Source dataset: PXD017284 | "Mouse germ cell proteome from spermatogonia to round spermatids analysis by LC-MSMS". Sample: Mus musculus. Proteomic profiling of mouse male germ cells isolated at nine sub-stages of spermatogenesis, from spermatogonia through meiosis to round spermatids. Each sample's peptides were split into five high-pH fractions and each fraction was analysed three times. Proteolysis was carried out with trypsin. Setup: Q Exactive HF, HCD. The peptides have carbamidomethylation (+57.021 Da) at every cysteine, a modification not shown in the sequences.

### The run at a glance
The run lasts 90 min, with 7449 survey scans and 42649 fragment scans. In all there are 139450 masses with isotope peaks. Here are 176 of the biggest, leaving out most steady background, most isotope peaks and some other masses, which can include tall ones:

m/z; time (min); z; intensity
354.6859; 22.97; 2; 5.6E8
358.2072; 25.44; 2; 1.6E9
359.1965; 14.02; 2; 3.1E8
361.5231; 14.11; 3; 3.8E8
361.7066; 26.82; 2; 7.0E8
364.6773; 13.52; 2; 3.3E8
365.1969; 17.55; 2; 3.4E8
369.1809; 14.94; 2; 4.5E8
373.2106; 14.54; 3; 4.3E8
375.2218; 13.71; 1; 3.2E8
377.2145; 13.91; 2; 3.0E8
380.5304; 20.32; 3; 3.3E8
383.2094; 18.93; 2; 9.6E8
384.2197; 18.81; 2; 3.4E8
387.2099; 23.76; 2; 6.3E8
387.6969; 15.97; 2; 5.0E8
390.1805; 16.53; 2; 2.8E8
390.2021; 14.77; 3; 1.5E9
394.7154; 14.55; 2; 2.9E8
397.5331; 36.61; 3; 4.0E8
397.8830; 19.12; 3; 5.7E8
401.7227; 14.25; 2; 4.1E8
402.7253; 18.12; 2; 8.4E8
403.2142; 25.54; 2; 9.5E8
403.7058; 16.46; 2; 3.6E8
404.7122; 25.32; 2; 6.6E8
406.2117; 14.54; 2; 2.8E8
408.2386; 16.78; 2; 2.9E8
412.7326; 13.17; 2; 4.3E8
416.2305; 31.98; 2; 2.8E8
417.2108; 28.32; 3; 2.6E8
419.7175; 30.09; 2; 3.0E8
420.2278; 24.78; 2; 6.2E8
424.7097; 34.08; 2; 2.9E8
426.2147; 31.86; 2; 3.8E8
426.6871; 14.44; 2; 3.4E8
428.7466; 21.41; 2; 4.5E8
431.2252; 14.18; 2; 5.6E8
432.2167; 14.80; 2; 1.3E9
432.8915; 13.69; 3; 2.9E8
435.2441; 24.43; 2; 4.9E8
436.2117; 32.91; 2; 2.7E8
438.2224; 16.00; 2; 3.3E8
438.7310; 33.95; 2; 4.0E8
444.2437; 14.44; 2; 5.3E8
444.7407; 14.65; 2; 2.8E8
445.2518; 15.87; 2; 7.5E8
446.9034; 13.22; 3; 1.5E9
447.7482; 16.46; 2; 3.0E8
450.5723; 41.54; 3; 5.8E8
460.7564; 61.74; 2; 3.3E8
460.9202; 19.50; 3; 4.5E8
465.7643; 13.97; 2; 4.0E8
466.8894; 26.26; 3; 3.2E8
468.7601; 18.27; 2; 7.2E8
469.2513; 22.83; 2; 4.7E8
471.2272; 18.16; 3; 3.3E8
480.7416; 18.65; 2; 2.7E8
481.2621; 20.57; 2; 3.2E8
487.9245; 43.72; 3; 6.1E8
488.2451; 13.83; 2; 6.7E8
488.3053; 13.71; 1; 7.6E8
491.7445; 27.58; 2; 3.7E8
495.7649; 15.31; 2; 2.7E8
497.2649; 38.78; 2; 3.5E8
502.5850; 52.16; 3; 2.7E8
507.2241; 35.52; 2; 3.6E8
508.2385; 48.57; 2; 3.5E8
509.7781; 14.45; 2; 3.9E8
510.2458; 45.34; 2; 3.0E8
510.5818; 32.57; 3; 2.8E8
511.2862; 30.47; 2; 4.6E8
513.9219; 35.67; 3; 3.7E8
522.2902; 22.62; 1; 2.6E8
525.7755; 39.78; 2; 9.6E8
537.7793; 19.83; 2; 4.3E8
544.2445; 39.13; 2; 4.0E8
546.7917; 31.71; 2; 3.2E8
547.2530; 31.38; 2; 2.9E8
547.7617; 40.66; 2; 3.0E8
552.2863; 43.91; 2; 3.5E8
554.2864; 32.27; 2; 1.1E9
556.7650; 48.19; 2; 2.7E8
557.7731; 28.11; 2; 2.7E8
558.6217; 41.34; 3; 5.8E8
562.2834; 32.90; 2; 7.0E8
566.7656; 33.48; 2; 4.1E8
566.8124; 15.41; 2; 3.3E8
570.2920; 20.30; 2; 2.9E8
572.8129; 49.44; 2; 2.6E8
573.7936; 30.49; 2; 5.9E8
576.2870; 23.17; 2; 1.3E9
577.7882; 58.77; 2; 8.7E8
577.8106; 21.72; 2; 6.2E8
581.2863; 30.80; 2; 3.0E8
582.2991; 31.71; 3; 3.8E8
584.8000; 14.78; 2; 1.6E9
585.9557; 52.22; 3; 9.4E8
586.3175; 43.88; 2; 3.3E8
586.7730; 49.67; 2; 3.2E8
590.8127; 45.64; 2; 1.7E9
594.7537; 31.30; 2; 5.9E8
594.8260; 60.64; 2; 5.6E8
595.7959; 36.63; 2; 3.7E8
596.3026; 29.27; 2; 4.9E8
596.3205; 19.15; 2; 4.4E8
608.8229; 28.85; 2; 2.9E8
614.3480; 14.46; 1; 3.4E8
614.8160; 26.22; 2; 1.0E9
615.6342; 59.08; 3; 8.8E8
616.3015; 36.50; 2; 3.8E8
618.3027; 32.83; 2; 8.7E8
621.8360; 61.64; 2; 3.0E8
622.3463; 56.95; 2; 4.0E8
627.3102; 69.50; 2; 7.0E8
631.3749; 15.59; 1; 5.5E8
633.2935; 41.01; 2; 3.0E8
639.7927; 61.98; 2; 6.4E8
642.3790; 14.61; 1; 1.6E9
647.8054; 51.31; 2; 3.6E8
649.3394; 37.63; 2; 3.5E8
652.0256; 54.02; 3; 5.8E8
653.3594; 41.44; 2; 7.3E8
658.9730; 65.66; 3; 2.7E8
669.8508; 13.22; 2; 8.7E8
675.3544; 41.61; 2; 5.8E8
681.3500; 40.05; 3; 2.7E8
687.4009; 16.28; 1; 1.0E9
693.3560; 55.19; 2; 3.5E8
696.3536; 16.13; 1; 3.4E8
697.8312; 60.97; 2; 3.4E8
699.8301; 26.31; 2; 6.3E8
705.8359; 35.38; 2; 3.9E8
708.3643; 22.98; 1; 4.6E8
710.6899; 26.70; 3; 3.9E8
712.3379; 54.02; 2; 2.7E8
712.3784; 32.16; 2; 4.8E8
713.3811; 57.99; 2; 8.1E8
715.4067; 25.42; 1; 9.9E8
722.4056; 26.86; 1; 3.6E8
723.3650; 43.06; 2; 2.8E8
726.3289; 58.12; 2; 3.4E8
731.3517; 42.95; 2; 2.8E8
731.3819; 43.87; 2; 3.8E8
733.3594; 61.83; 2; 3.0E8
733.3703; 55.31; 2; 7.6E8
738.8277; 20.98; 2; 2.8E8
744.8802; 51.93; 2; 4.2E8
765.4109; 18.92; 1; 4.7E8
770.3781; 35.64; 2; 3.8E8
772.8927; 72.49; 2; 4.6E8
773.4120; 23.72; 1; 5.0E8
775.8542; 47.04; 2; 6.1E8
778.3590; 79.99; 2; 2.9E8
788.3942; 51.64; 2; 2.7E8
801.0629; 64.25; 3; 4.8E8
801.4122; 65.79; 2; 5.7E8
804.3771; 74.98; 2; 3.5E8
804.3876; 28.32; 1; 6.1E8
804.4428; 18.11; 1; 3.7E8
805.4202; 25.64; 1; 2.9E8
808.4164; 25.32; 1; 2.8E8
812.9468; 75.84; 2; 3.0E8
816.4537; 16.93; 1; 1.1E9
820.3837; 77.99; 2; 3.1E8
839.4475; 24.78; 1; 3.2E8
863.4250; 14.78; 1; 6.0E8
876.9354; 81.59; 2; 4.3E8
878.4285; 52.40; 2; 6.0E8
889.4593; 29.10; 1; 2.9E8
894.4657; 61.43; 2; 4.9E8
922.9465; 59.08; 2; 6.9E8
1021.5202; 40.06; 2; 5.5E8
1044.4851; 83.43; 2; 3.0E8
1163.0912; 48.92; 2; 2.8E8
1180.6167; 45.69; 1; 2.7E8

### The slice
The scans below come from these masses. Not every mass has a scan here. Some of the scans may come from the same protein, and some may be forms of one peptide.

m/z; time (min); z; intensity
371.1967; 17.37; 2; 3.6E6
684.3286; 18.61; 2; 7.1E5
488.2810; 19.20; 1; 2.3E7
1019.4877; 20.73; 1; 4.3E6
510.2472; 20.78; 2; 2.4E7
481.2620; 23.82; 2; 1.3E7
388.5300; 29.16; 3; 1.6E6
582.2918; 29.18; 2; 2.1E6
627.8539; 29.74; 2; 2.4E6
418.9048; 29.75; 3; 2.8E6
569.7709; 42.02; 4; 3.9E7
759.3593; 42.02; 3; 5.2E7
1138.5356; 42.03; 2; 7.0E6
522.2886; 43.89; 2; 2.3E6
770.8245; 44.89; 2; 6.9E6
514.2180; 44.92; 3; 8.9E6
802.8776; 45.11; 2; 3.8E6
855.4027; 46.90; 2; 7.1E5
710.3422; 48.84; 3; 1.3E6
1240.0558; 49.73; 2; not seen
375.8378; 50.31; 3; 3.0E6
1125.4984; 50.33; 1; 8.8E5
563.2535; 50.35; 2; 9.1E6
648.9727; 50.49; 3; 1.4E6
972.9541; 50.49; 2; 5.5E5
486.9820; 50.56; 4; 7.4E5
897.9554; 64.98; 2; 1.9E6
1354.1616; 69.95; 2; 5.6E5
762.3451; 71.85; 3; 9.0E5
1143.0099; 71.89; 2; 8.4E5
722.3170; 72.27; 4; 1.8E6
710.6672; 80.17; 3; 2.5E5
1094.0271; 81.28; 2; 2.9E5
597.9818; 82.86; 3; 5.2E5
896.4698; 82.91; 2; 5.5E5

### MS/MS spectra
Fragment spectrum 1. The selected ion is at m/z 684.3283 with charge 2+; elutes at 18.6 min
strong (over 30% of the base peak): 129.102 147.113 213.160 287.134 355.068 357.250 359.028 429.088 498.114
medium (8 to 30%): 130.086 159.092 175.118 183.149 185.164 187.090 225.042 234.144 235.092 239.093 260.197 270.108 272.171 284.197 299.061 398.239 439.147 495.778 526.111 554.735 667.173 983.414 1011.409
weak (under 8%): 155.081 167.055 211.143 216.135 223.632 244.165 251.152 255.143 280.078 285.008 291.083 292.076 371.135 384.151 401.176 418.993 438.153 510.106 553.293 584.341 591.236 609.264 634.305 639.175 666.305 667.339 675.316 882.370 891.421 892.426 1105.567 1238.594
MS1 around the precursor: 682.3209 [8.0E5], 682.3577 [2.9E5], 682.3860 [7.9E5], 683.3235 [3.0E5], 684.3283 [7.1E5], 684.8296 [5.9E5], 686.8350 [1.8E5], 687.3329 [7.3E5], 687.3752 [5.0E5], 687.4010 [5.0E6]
Assignment: MMN[Deamidated]GRPGHEPLK (confident, 98%)
Explained peaks:
129.102 y1-H2O
130.086 y1-NH3
147.113 y1
235.092 a2
260.197 y2
357.250 y3
495.778 y9++
553.293 y10++
554.735 b10++
591.236 b5
882.370 b8
983.414 a9
1011.409 b9
1105.567 y10

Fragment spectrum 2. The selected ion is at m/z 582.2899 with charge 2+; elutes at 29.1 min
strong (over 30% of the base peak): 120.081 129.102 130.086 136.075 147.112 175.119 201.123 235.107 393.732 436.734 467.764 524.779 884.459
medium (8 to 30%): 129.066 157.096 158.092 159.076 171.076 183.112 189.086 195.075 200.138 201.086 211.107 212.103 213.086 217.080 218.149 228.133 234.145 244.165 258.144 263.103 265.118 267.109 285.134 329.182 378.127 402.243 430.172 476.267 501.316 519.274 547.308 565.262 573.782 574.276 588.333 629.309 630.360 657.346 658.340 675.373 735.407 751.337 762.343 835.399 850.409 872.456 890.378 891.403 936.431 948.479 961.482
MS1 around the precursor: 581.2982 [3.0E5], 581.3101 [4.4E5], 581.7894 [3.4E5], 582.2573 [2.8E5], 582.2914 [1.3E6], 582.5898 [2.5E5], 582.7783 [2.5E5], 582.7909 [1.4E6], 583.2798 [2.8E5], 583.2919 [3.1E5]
Assignment: DFDREVQVR (confident, 99%)
Explained peaks:
120.081 Imm-F
158.092 y1-NH3
175.119 y1
235.107 a2
263.103 b2
378.127 b3
393.732 y6++
402.243 y3
501.316 y4
524.779 y8++
573.782 p-NH3++
630.360 y5
762.343 b6
884.459 y7-NH3

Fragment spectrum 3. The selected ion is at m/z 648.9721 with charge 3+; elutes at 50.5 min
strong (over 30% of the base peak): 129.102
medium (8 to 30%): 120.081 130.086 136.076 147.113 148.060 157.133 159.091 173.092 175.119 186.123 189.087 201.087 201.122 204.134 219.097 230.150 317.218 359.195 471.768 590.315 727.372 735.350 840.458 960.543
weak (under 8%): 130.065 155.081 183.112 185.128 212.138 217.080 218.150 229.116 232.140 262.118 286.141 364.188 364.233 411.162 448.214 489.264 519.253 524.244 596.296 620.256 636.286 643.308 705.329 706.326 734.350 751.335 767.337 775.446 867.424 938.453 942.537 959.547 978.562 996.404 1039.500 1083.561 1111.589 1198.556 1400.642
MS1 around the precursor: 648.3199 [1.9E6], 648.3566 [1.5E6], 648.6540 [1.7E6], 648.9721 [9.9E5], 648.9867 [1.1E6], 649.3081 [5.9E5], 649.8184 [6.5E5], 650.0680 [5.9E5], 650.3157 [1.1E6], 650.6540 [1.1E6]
Assignment: DLGHTSSAHTALMEEFAK (confident, 99%)
Explained peaks:
120.081 Imm-F
129.102 y1-H2O
130.086 y1-NH3
147.113 y1
183.112 y3++
201.122 a2
218.150 y2
229.116 b2
286.141 b3
524.244 b5
596.296 b12++
643.308 p-NH3+++
751.335 b8-H2O
867.424 y7
938.453 y8
1039.500 y9

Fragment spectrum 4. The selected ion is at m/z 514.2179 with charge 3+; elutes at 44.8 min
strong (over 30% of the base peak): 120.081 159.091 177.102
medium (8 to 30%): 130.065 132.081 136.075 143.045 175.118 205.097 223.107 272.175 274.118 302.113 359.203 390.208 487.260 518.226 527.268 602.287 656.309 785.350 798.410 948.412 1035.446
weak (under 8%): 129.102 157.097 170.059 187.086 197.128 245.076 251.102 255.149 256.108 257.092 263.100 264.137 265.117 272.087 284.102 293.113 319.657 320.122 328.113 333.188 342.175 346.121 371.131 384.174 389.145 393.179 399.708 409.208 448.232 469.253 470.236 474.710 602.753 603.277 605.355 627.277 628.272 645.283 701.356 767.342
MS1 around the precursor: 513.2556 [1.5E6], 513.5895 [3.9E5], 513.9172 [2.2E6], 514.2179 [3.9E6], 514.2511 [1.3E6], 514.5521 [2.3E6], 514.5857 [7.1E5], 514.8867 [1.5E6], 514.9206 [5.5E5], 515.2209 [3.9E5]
Assignment: GFDWSYEEHGSAR (confident, 99%)
Explained peaks:
120.081 Imm-F
136.075 Imm-Y
159.091 Imm-W
175.118 y1
177.102 a2
187.086 b2-H2O
205.097 b2
223.107 int. SY-CO
251.102 int. SY
256.108 int. WS-H2O
263.100 int. FD
264.137 y5++
265.117 int. YE-CO
274.118 int. WS
293.113 int. YE
302.113 b3-H2O
320.122 b3
333.188 y3
371.131 int. DWS-H2O
384.174 y7-H2O++
389.145 int. DWS
390.208 y4
393.179 y7++
474.710 y8++
518.226 y9++
527.268 y5
602.753 y10-NH3++
656.309 y6
767.342 y7-H2O
785.350 y7
948.412 y8
1035.446 y9

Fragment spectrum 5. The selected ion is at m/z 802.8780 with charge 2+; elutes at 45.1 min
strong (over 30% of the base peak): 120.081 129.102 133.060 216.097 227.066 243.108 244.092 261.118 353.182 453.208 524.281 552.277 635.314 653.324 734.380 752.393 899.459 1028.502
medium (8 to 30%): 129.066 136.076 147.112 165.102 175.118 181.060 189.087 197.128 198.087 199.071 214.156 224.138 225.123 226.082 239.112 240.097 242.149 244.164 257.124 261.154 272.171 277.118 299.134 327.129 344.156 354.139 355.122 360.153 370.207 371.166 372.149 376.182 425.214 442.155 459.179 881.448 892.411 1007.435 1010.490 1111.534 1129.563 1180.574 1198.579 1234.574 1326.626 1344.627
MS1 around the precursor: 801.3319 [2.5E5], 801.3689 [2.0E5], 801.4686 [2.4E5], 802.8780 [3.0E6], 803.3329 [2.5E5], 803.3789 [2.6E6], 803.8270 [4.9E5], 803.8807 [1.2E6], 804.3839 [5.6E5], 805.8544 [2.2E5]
Assignment: LSDHVTVFETSQQN (confident, 99%)
Explained peaks:
120.081 Imm-F
133.060 y1
189.087 int. TS
198.087 int. SQ-H2O
216.097 int. SQ
243.108 y2-H2O
244.092 y2-NH3
257.124 int. QQ
261.118 y2
277.118 int. FE
344.156 int. SQQ
371.166 y3-H2O
372.149 y3-NH3
425.214 a4
453.208 b4
459.179 y4-NH3
524.281 a5
552.277 b5
635.314 b6-H2O
653.324 b6
734.380 b7-H2O
752.393 b7
881.448 b8-H2O
899.459 b8
1010.490 b9-H2O
1028.502 b9
1111.534 b10-H2O
1198.579 b11-H2O
1326.626 b12-H2O
1344.627 b12

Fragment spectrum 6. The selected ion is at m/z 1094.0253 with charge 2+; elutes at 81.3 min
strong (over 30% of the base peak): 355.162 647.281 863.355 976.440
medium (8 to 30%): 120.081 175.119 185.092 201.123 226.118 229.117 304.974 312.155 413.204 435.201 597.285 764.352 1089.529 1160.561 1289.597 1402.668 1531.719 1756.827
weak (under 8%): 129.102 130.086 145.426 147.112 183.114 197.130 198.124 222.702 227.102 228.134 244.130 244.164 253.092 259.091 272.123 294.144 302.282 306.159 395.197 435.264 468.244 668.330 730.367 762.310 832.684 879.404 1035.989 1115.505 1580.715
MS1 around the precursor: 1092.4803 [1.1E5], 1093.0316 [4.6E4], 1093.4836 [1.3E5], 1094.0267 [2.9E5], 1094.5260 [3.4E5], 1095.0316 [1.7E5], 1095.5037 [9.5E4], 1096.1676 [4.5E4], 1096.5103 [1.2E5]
Assignment: EVTTPQELEALITDPDEMR (confident, 99%)
Explained peaks:
175.119 y1
198.124 int. PQ-CO
201.123 a2
226.118 int. PQ
229.117 b2
306.159 y2
312.155 b3-H2O
355.162 int. PQE
413.204 b4-H2O
435.201 y3
468.244 int. PQEL
597.285 int. PQELE
647.281 y5
762.310 y6
863.355 y7
976.440 y8
1089.529 y9
1160.561 y10
1289.597 y11
1402.668 y12
1531.719 y13
1756.827 y15

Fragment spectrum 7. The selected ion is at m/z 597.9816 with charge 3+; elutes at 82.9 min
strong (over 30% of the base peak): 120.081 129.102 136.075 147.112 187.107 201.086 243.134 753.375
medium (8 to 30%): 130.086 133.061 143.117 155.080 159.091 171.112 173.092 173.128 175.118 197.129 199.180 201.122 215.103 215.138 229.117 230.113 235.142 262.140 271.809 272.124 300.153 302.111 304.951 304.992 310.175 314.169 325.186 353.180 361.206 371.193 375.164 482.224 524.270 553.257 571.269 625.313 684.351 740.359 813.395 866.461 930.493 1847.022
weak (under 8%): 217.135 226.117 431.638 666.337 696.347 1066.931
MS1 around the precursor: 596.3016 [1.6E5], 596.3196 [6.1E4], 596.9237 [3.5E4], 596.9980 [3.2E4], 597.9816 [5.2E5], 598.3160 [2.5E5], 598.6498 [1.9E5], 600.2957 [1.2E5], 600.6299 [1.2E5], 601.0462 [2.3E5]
Assignment: EAAVEALELLGATYVDK (confident, 99%)
Explained peaks:
129.102 y1-H2O
130.086 y1-NH3
136.075 Imm-Y
143.117 int. AV-CO
147.112 y1
171.112 int. AV
173.092 a2
187.107 int. VD-CO
201.086 b2
201.122 int. VE-CO
215.103 int. VD
215.138 int. LE-CO
229.117 int. VE
230.113 int. GAT
243.134 int. LE
262.140 y2
272.124 b3
300.153 int. AVE
314.169 int. EAL
353.180 b4-H2O
361.206 y3
371.193 b4
482.224 b5-H2O
524.270 y4
553.257 b6-H2O
571.269 b6
625.313 y5
666.337 b7-H2O
684.351 b7
696.347 y6
753.375 y7
813.395 b8
866.461 y8

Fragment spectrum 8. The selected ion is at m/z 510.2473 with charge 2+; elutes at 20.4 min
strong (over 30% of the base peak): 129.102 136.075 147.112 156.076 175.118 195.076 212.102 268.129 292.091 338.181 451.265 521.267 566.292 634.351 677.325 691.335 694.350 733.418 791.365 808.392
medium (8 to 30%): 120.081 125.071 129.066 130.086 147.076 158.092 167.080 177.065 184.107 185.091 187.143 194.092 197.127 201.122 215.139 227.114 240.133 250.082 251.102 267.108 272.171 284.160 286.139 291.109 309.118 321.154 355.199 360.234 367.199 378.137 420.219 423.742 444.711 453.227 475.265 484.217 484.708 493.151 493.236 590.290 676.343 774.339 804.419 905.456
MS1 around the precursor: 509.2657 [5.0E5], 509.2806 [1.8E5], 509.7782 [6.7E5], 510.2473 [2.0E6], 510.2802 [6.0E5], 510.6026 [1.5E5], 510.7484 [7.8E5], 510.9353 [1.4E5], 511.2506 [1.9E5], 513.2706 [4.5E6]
Assignment: NPNQDIYR (confident, 99%)
Explained peaks:
136.075 Imm-Y
158.092 y1-NH3
175.118 y1
184.107 a2
194.092 b2-H2O
195.076 b2-NH3
212.102 b2
309.118 b3-NH3
321.154 y2-NH3
338.181 y2
444.711 y7-NH3++
451.265 y3
453.227 y7++
566.292 y4
676.343 y5-H2O
677.325 y5-NH3
694.350 y5
791.365 y6-NH3
808.392 y6

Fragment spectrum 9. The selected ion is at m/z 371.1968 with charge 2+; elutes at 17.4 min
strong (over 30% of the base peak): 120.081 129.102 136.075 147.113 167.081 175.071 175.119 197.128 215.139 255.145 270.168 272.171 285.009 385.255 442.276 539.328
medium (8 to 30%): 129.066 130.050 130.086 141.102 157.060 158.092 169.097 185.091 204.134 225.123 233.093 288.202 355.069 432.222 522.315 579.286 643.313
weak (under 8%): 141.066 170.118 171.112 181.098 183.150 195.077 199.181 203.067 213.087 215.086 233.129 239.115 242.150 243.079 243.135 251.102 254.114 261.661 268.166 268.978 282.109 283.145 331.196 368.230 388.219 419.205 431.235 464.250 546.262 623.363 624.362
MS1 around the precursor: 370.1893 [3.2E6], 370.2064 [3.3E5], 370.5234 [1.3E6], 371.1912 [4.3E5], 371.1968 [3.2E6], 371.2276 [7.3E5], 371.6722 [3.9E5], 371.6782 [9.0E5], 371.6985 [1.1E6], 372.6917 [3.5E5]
Assignment: SDPGPIR (likely, 70%); alternatively DSPAVPR (unlikely, 10%)
Another sequence also explains some of the peaks.
Explained peaks (best match):
158.092 y1-NH3
175.071 a2
175.119 y1
203.067 b2
268.166 int. GPI
270.168 y5++
282.109 b3-H2O
288.202 y2
368.230 y3-NH3
385.255 y3
442.276 y4
539.328 y5

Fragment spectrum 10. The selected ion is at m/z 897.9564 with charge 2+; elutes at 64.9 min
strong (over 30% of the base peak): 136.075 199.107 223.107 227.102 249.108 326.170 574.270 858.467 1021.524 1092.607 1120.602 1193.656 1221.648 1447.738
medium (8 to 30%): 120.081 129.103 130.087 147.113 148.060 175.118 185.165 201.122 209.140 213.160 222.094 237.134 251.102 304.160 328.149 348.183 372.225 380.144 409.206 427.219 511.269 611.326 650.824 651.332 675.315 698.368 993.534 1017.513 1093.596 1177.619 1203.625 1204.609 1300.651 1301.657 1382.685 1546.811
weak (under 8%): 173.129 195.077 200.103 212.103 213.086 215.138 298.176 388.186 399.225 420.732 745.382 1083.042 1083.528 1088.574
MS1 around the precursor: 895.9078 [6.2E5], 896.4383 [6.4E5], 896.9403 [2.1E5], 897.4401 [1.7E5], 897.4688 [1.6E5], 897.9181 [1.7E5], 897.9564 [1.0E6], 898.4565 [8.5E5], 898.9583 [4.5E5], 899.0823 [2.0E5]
Assignment: RGSETLTLYVTPEVTE (confident, 99%)
Explained peaks:
136.075 Imm-Y
148.060 y1
249.108 y2
298.176 int. VTP
326.170 int. PEV
328.149 int. TPE
420.732 b8-H2O++
427.219 int. VTPE
511.269 b9++
574.270 y5
611.326 b11++
651.332 b12-NH3++
675.315 y6
745.382 b7
858.467 b8
993.534 a9
1021.524 b9
1092.607 a10
1120.602 b10
1193.656 a11
1203.625 b11-H2O
1204.609 b11-NH3
1221.648 b11
1447.738 b13
1546.811 b14

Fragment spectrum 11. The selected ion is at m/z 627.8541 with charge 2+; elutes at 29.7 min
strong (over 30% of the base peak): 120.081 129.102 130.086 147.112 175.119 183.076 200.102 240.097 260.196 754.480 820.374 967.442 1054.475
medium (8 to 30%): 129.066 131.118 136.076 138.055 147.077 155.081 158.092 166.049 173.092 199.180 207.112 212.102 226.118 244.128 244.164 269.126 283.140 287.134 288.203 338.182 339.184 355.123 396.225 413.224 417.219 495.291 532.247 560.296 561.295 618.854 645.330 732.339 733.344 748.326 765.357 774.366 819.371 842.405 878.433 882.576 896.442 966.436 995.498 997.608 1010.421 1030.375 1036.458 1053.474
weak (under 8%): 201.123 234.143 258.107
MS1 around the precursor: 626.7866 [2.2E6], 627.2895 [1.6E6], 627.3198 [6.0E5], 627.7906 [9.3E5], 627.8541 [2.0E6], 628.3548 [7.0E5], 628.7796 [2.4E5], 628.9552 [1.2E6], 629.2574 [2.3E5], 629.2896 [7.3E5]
Assignment: EQDKPANLVLK (confident, 99%)
Explained peaks:
129.102 y1-H2O
130.086 y1-NH3
147.112 y1
240.097 b2-H2O
258.107 b2
260.196 y2
283.140 int. PAN
355.123 b3-H2O
396.225 int. PANL
495.291 int. PANLV
618.854 p-H2O++
754.480 y7
765.357 b7-H2O
878.433 b8-H2O
882.576 y8
896.442 b8
997.608 y9

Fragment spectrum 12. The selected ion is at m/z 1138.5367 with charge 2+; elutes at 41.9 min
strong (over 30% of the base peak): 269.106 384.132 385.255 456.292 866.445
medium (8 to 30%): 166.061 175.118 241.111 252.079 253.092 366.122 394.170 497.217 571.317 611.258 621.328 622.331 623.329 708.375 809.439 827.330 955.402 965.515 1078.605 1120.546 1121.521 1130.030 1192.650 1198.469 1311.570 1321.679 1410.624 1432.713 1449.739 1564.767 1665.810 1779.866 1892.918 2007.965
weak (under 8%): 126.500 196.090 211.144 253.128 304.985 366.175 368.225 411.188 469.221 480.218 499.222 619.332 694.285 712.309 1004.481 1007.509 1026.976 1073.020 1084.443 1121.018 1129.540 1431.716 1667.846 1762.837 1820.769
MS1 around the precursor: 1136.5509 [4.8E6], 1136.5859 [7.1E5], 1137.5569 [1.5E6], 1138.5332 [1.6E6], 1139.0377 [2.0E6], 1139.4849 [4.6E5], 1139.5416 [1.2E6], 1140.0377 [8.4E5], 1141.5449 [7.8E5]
Assignment: MHDLNTDQENLVGTHDAPIR (confident, 99%)
Explained peaks:
175.118 y1
211.144 int. PI
241.111 a2
253.092 int. HD
269.106 b2
366.122 b3-H2O
366.175 int. HDL
368.225 y3-NH3
384.132 b3
385.255 y3
456.292 y4
469.221 a4
480.218 int. HDLN
497.217 b4
571.317 y5
611.258 b5
694.285 b6-H2O
708.375 y6
712.309 b6
827.330 b7
866.445 y8
955.402 b8
965.515 y9
1004.481 y18++
1073.020 y19++
1078.605 y10
1084.443 b9
1129.540 p-H2O++
1130.030 p-NH3++
1192.650 y11
1198.469 b10
1311.570 b11
1321.679 y12
1410.624 b12
1431.716 y13-H2O
1432.713 y13-NH3
1449.739 y13
1564.767 y14
1665.810 y15
1762.837 y16-NH3
1779.866 y16
1820.769 b16
1892.918 y17
2007.965 y18

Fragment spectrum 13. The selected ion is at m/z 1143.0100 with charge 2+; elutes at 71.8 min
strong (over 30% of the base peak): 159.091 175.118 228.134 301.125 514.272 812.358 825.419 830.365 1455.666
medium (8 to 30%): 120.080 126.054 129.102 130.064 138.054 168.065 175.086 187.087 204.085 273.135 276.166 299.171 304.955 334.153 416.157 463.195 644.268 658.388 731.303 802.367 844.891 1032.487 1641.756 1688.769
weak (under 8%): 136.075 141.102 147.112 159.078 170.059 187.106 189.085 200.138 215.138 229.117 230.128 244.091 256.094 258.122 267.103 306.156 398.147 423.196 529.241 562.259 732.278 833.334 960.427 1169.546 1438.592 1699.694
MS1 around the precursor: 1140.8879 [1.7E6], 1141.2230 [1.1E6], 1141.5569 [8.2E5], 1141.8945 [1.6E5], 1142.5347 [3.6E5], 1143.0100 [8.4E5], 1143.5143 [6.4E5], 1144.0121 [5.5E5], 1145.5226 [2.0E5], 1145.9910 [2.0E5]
Assignment: HYDLDSVPMTWDPVDQNPR (confident, 99%)
Explained peaks:
136.075 Imm-Y
159.091 Imm-W
175.118 y1
187.106 int. SV
229.117 int. DL
244.091 int. DQ
273.135 a2
301.125 b2
398.147 b3-H2O
416.157 b3
514.272 y4
529.241 b4
644.268 b5
731.303 b6
802.367 a7
812.358 b7-H2O
825.419 y7
830.365 b7
1455.666 y12
1641.756 y14

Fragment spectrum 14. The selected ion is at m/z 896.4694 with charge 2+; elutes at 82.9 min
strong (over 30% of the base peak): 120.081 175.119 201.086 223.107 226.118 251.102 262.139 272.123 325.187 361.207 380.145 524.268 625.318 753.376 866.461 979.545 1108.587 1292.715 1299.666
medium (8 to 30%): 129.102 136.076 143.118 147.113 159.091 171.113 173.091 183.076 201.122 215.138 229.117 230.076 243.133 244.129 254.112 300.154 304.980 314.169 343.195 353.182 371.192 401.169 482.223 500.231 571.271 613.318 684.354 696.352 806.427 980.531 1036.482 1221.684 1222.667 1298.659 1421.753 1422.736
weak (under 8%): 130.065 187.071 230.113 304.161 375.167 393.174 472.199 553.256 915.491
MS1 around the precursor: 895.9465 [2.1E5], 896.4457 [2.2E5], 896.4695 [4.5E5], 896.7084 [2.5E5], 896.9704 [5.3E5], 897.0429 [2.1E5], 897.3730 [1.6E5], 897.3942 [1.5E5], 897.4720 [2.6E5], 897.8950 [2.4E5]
Same neutral mass as scan 7, in a different charge state and at about the same time. Recurring here: scan 7's y1, y2, y3, y4, y5, y6, y7 and y8.
Assignment: EAAVEALELLGATYVDK (confident, 99%)
Explained peaks:
129.102 y1-H2O
136.076 Imm-Y
143.118 int. AV-CO
147.113 y1
171.113 int. AV
173.091 a2
183.076 b2-H2O
201.086 b2
201.122 int. VE-CO
215.138 int. LE-CO
229.117 int. VE
230.113 int. GAT
243.133 int. LE
244.129 a3
254.112 b3-H2O
262.139 y2
272.123 b3
300.154 int. AVE
314.169 int. EAL
343.195 y3-H2O
353.182 b4-H2O
361.207 y3
371.192 b4
393.174 int. GATY
482.223 b5-H2O
500.231 b5
524.268 y4
553.256 b6-H2O
571.271 b6
625.318 y5
684.354 b7
696.352 y6
753.376 y7
866.461 y8
979.545 y9
1108.587 y10
1292.715 y12
1421.753 y13

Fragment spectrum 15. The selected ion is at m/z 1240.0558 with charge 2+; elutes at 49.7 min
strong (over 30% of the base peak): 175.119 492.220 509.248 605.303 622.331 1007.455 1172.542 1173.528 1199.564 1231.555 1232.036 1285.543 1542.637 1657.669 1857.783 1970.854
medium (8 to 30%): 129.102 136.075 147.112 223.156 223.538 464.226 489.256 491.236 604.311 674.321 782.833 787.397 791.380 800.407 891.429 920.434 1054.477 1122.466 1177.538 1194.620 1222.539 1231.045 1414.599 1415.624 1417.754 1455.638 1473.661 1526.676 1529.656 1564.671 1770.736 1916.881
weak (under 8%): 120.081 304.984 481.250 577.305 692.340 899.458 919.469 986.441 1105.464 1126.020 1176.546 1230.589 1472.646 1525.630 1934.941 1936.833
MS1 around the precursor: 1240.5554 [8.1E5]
Assignment: QAATHISLDQEYDSESSQQWR (confident, 99%)
Explained peaks:
136.075 Imm-Y
175.119 y1
481.250 a5
489.256 y3
491.236 b5-H2O
492.220 b5-NH3
509.248 b5
604.311 b6-H2O
605.303 b6-NH3
622.331 b6
692.340 b7-NH3
791.380 y6
919.469 b9-H2O
920.434 y7
1007.455 y8
1054.477 y17++
1105.464 y9-NH3
1122.466 y9
1176.546 b11-H2O
1177.538 b11-NH3
1231.045 p-H2O++
1231.555 p-NH3++
1285.543 y10
1414.599 y11
1455.638 b13-NH3
1472.646 b13
1473.661 b13 13C
1525.630 y12-NH3
1542.637 y12
1657.669 y13
1770.736 y14
1857.783 y15
1970.854 y16

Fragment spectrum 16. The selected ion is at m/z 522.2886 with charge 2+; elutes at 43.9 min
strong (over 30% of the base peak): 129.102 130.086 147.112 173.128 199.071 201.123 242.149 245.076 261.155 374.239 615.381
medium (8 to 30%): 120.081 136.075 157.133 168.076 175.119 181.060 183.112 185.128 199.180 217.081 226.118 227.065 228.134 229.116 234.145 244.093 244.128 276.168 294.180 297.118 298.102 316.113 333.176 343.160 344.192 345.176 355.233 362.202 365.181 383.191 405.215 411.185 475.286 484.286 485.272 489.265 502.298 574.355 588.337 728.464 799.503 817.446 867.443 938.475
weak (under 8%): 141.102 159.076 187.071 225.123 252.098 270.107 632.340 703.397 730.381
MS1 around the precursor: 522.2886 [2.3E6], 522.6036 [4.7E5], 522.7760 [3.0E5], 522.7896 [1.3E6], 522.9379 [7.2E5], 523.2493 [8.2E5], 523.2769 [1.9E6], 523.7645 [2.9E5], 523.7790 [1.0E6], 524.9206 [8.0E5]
Assignment: EDALIQLNK (confident, 99%)
Explained peaks:
129.102 y1-H2O
130.086 y1-NH3
147.112 y1
217.081 a2
227.065 b2-H2O
244.128 y2-NH3
245.076 b2
261.155 y2
298.102 b3-H2O
316.113 b3
355.233 int. LIQ
374.239 y3
411.185 b4-H2O
484.286 y4-H2O
485.272 y4-NH3
502.298 y4
615.381 y5
728.464 y6
799.503 y7

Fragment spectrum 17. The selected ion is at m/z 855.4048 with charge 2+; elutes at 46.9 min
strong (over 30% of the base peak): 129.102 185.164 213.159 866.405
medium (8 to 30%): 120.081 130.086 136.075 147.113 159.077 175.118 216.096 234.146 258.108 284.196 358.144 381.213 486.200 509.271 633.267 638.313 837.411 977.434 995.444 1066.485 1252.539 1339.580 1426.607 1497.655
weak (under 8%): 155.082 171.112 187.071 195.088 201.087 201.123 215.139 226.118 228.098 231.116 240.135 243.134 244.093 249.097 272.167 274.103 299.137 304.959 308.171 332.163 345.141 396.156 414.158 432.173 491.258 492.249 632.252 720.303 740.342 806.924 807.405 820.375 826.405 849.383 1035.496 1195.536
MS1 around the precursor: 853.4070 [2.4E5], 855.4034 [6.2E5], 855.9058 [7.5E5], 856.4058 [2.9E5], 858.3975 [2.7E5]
Assignment: LVASSGEAEPMEQFSK (confident, 99%)
Explained peaks:
120.081 Imm-F
129.102 y1-H2O
130.086 y1-NH3
147.113 y1
159.077 int. AS
171.112 int. VA
185.164 a2
187.071 int. GE
201.087 int. EA
213.159 b2
234.146 y2
258.108 int. EQ
274.103 int. SGE
284.196 b3
345.141 int. SGEA
358.144 int. EPM
381.213 y3
486.200 int. PMEQ
491.258 y4-H2O
492.249 y4-NH3
509.271 y4
633.267 int. PMEQF
638.313 y5
720.303 int. PMEQFS
849.383 y7-NH3
866.405 y7
977.434 y8-H2O
995.444 y8
1066.485 y9
1195.536 y10
1252.539 y11
1339.580 y12
1426.607 y13
1497.655 y14

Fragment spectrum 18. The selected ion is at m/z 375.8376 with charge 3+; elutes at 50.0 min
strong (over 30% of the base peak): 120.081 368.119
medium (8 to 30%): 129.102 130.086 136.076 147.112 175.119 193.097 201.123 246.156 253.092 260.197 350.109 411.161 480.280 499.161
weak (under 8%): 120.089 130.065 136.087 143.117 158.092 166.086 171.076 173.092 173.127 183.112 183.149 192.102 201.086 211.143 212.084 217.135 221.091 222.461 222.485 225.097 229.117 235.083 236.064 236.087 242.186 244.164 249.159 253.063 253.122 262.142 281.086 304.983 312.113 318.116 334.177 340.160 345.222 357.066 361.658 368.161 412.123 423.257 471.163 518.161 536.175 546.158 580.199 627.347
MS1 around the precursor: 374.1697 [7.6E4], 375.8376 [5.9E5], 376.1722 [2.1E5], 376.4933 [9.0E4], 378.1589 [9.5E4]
Assignment: DHDMFGYIK (confident, 99%)
Explained peaks:
120.081 Imm-F
129.102 y1-H2O
130.086 y1-NH3
136.076 Imm-Y
147.112 y1
193.097 int. GY-CO
221.091 int. GY
225.097 a2
235.083 b2-H2O
242.186 y2-H2O
253.092 b2
260.197 y2
334.177 int. GYI
350.109 b3-H2O
368.119 b3
368.161 int. FGY
423.257 y3
471.163 a4
480.280 y4
499.161 b4
627.347 y5

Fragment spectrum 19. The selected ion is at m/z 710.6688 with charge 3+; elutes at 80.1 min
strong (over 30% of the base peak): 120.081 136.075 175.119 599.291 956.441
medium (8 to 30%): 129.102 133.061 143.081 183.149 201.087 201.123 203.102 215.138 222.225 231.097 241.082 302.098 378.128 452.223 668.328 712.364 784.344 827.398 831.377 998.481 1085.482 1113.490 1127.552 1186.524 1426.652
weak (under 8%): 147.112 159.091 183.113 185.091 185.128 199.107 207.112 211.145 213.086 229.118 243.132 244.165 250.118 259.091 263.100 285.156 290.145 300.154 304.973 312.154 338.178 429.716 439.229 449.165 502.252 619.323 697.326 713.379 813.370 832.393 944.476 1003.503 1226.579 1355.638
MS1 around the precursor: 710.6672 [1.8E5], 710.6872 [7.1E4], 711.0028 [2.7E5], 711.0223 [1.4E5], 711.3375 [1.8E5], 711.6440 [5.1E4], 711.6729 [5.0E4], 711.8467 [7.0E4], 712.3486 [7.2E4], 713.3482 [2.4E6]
Assignment: TPSPVDAYLTEEDLFNYR (confident, 99%)
Explained peaks:
120.081 Imm-F
136.075 Imm-Y
175.119 y1
185.091 int. PS
199.107 b2
201.123 int. DL-CO
203.102 int. TE-CO
213.086 int. TE-H2O
215.138 int. LT
229.118 int. DL
231.097 int. TE
241.082 int. EE-H2O
259.091 int. EE
300.154 y4++
312.154 int. PVD
338.178 y2
452.223 y3
599.291 y4
668.328 b7
712.364 y5
813.370 b8-H2O
827.398 y6
831.377 b8
944.476 b9
956.441 y7
1085.482 y8
1186.524 y9

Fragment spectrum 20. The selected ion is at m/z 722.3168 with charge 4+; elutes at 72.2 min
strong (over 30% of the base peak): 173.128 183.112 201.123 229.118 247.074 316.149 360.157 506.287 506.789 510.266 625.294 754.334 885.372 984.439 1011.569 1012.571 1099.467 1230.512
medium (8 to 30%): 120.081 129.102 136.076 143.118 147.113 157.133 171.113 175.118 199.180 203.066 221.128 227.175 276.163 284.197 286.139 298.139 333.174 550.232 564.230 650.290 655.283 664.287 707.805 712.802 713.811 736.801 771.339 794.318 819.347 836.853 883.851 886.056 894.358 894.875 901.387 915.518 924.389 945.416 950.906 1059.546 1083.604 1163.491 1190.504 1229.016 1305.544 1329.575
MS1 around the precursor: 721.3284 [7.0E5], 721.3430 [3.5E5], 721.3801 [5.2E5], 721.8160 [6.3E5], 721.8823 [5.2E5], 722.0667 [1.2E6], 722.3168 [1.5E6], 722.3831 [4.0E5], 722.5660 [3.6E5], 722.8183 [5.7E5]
Assignment: unidentified

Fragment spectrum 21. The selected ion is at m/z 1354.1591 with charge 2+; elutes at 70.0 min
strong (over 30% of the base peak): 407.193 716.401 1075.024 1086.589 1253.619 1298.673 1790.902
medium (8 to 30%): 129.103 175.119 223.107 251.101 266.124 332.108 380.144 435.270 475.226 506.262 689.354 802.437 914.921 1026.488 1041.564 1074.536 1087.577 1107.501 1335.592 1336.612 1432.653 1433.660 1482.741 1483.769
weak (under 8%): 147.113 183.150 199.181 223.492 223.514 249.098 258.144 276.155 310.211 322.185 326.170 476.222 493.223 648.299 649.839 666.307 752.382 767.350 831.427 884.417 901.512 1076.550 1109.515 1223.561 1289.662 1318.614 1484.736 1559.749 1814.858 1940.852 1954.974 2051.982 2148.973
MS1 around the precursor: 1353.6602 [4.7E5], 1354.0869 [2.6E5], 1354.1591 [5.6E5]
Assignment: LLSEDPPPDSTAPSQEPIDPLVMEK as its M+2 isotope (probable, 85%)
Explained peaks:
129.103 y1-H2O
147.113 y1
199.181 a2
258.144 y2-H2O
276.155 y2
310.211 int. PLV
326.170 int. PID
332.108 int. SED
407.193 y3
506.262 y4
716.401 y6
752.382 b7
831.427 y7
1041.564 y9
1074.536 y20++
1298.673 y11
1482.741 y13

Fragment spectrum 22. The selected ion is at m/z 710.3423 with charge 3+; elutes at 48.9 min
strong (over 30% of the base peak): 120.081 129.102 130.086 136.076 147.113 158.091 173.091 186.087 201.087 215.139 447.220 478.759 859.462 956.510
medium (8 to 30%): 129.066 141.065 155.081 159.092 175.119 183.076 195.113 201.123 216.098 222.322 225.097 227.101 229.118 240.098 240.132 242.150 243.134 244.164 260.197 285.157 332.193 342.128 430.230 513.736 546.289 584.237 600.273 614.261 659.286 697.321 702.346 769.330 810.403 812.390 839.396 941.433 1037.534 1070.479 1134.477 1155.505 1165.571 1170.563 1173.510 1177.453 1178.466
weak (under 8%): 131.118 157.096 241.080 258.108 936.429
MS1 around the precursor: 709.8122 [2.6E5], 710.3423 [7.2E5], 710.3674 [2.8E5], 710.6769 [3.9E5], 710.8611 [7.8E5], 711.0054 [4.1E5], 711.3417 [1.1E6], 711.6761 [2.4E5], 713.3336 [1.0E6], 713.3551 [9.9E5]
Assignment: EAFSHSQKEEPPEMELLK (probable, 90%)
Explained peaks:
120.081 Imm-F
129.102 y1-H2O
130.086 y1-NH3
147.113 y1
173.091 a2
183.076 b2-H2O
201.087 b2
260.197 y2
430.230 y7++
478.759 y8++
513.736 b9-H2O++
584.237 int. PPEME
600.273 int. PEMEL
659.286 b6
697.321 int. PPEMEL
769.330 b7-H2O
859.462 y7
956.510 y8
1155.505 b10-H2O
1173.510 b10

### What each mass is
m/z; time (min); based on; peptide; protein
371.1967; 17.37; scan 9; SDPGPIR (uncertain); Trrap, if the peptide is right
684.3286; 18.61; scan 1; MMN[Deamidated]GRPGHEPLK; Ndufc2
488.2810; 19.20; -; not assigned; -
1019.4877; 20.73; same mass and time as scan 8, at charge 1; NPNQDIYR; Ppil4
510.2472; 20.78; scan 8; NPNQDIYR; Ppil4
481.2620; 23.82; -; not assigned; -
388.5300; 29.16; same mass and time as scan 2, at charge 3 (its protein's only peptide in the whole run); DFDREVQVR; Cdca8 (rests on one peptide)
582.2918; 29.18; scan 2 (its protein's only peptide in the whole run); DFDREVQVR; Cdca8 (rests on one peptide)
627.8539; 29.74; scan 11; EQDKPANLVLK; Ppil4
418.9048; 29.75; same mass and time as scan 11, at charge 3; EQDKPANLVLK; Ppil4
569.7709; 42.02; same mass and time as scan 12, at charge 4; MHDLNTDQENLVGTHDAPIR; Bub3
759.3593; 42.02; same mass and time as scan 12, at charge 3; MHDLNTDQENLVGTHDAPIR; Bub3
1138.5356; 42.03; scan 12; MHDLNTDQENLVGTHDAPIR; Bub3
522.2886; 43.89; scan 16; EDALIQLNK; Mycbpap
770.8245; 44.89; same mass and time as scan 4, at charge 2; GFDWSYEEHGSAR; Nelfe
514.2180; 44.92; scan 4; GFDWSYEEHGSAR; Nelfe
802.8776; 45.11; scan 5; LSDHVTVFETSQQN; Trappc8
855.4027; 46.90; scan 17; LVASSGEAEPMEQFSK; Trappc8
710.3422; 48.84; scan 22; EAFSHSQKEEPPEMELLK; Trappc8
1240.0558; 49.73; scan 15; QAATHISLDQEYDSESSQQWR; Trappc8
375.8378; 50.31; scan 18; DHDMFGYIK; Ndufc2
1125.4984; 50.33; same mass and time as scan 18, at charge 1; DHDMFGYIK; Ndufc2
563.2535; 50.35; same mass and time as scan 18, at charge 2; DHDMFGYIK; Ndufc2
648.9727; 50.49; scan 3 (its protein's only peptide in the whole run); DLGHTSSAHTALMEEFAK; Usp2 (rests on one peptide)
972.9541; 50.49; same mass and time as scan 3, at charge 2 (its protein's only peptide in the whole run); DLGHTSSAHTALMEEFAK; Usp2 (rests on one peptide)
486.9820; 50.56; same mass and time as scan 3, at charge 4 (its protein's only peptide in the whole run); DLGHTSSAHTALMEEFAK; Usp2 (rests on one peptide)
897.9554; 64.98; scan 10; RGSETLTLYVTPEVTE; Htra2
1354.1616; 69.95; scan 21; LLSEDPPPDSTAPSQEPIDPLVMEK as its M+2 isotope; Mycbpap
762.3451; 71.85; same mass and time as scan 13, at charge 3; HYDLDSVPMTWDPVDQNPR; Mov10
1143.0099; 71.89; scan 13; HYDLDSVPMTWDPVDQNPR; Mov10
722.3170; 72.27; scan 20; not assigned; -
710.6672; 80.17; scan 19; TPSPVDAYLTEEDLFNYR; Mycbpap
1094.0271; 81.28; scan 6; EVTTPQELEALITDPDEMR; Fem1aa (or a close relative)
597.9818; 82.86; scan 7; EAAVEALELLGATYVDK; Fem1aa (or a close relative)
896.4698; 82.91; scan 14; EAAVEALELLGATYVDK; Fem1aa (or a close relative)

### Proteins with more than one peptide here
- Scans 1 and 18: 2 peptides of NADH dehydrogenase [ubiquinone] 1 subunit C2 (Ndufc2, Q9CQ54). These scans cover residues 1-12 and 87-95 of its 120 residues.
- Scans 5, 15, 17 and 22: 4 peptides of Trafficking protein particle complex 8 (Trappc8, A0A286YCX6). These scans cover residues 150-165, 691-711, 1273-1290 and 1413-1426 of its 1437 residues.
- Scans 6, 7 and 14: 2 peptides of Protein fem-1 homolog A-A (Fem1aa, Q9Z2G1). These scans cover residues 280-296 and 338-356 of its 654 residues. Each could also come from a close relative.
- Scans 8 and 11: 2 peptides of Peptidyl-prolyl cis-trans isomerase-like 4 (Ppil4, Q9CXG3). These scans cover residues 342-352 and 406-413 of its 492 residues.
- Scans 16, 19 and 21: 3 peptides of MYCBP-associated protein (Mycbpap, Q5SUV2). These scans cover residues 564-581, 726-734 and 867-891 of its 932 residues.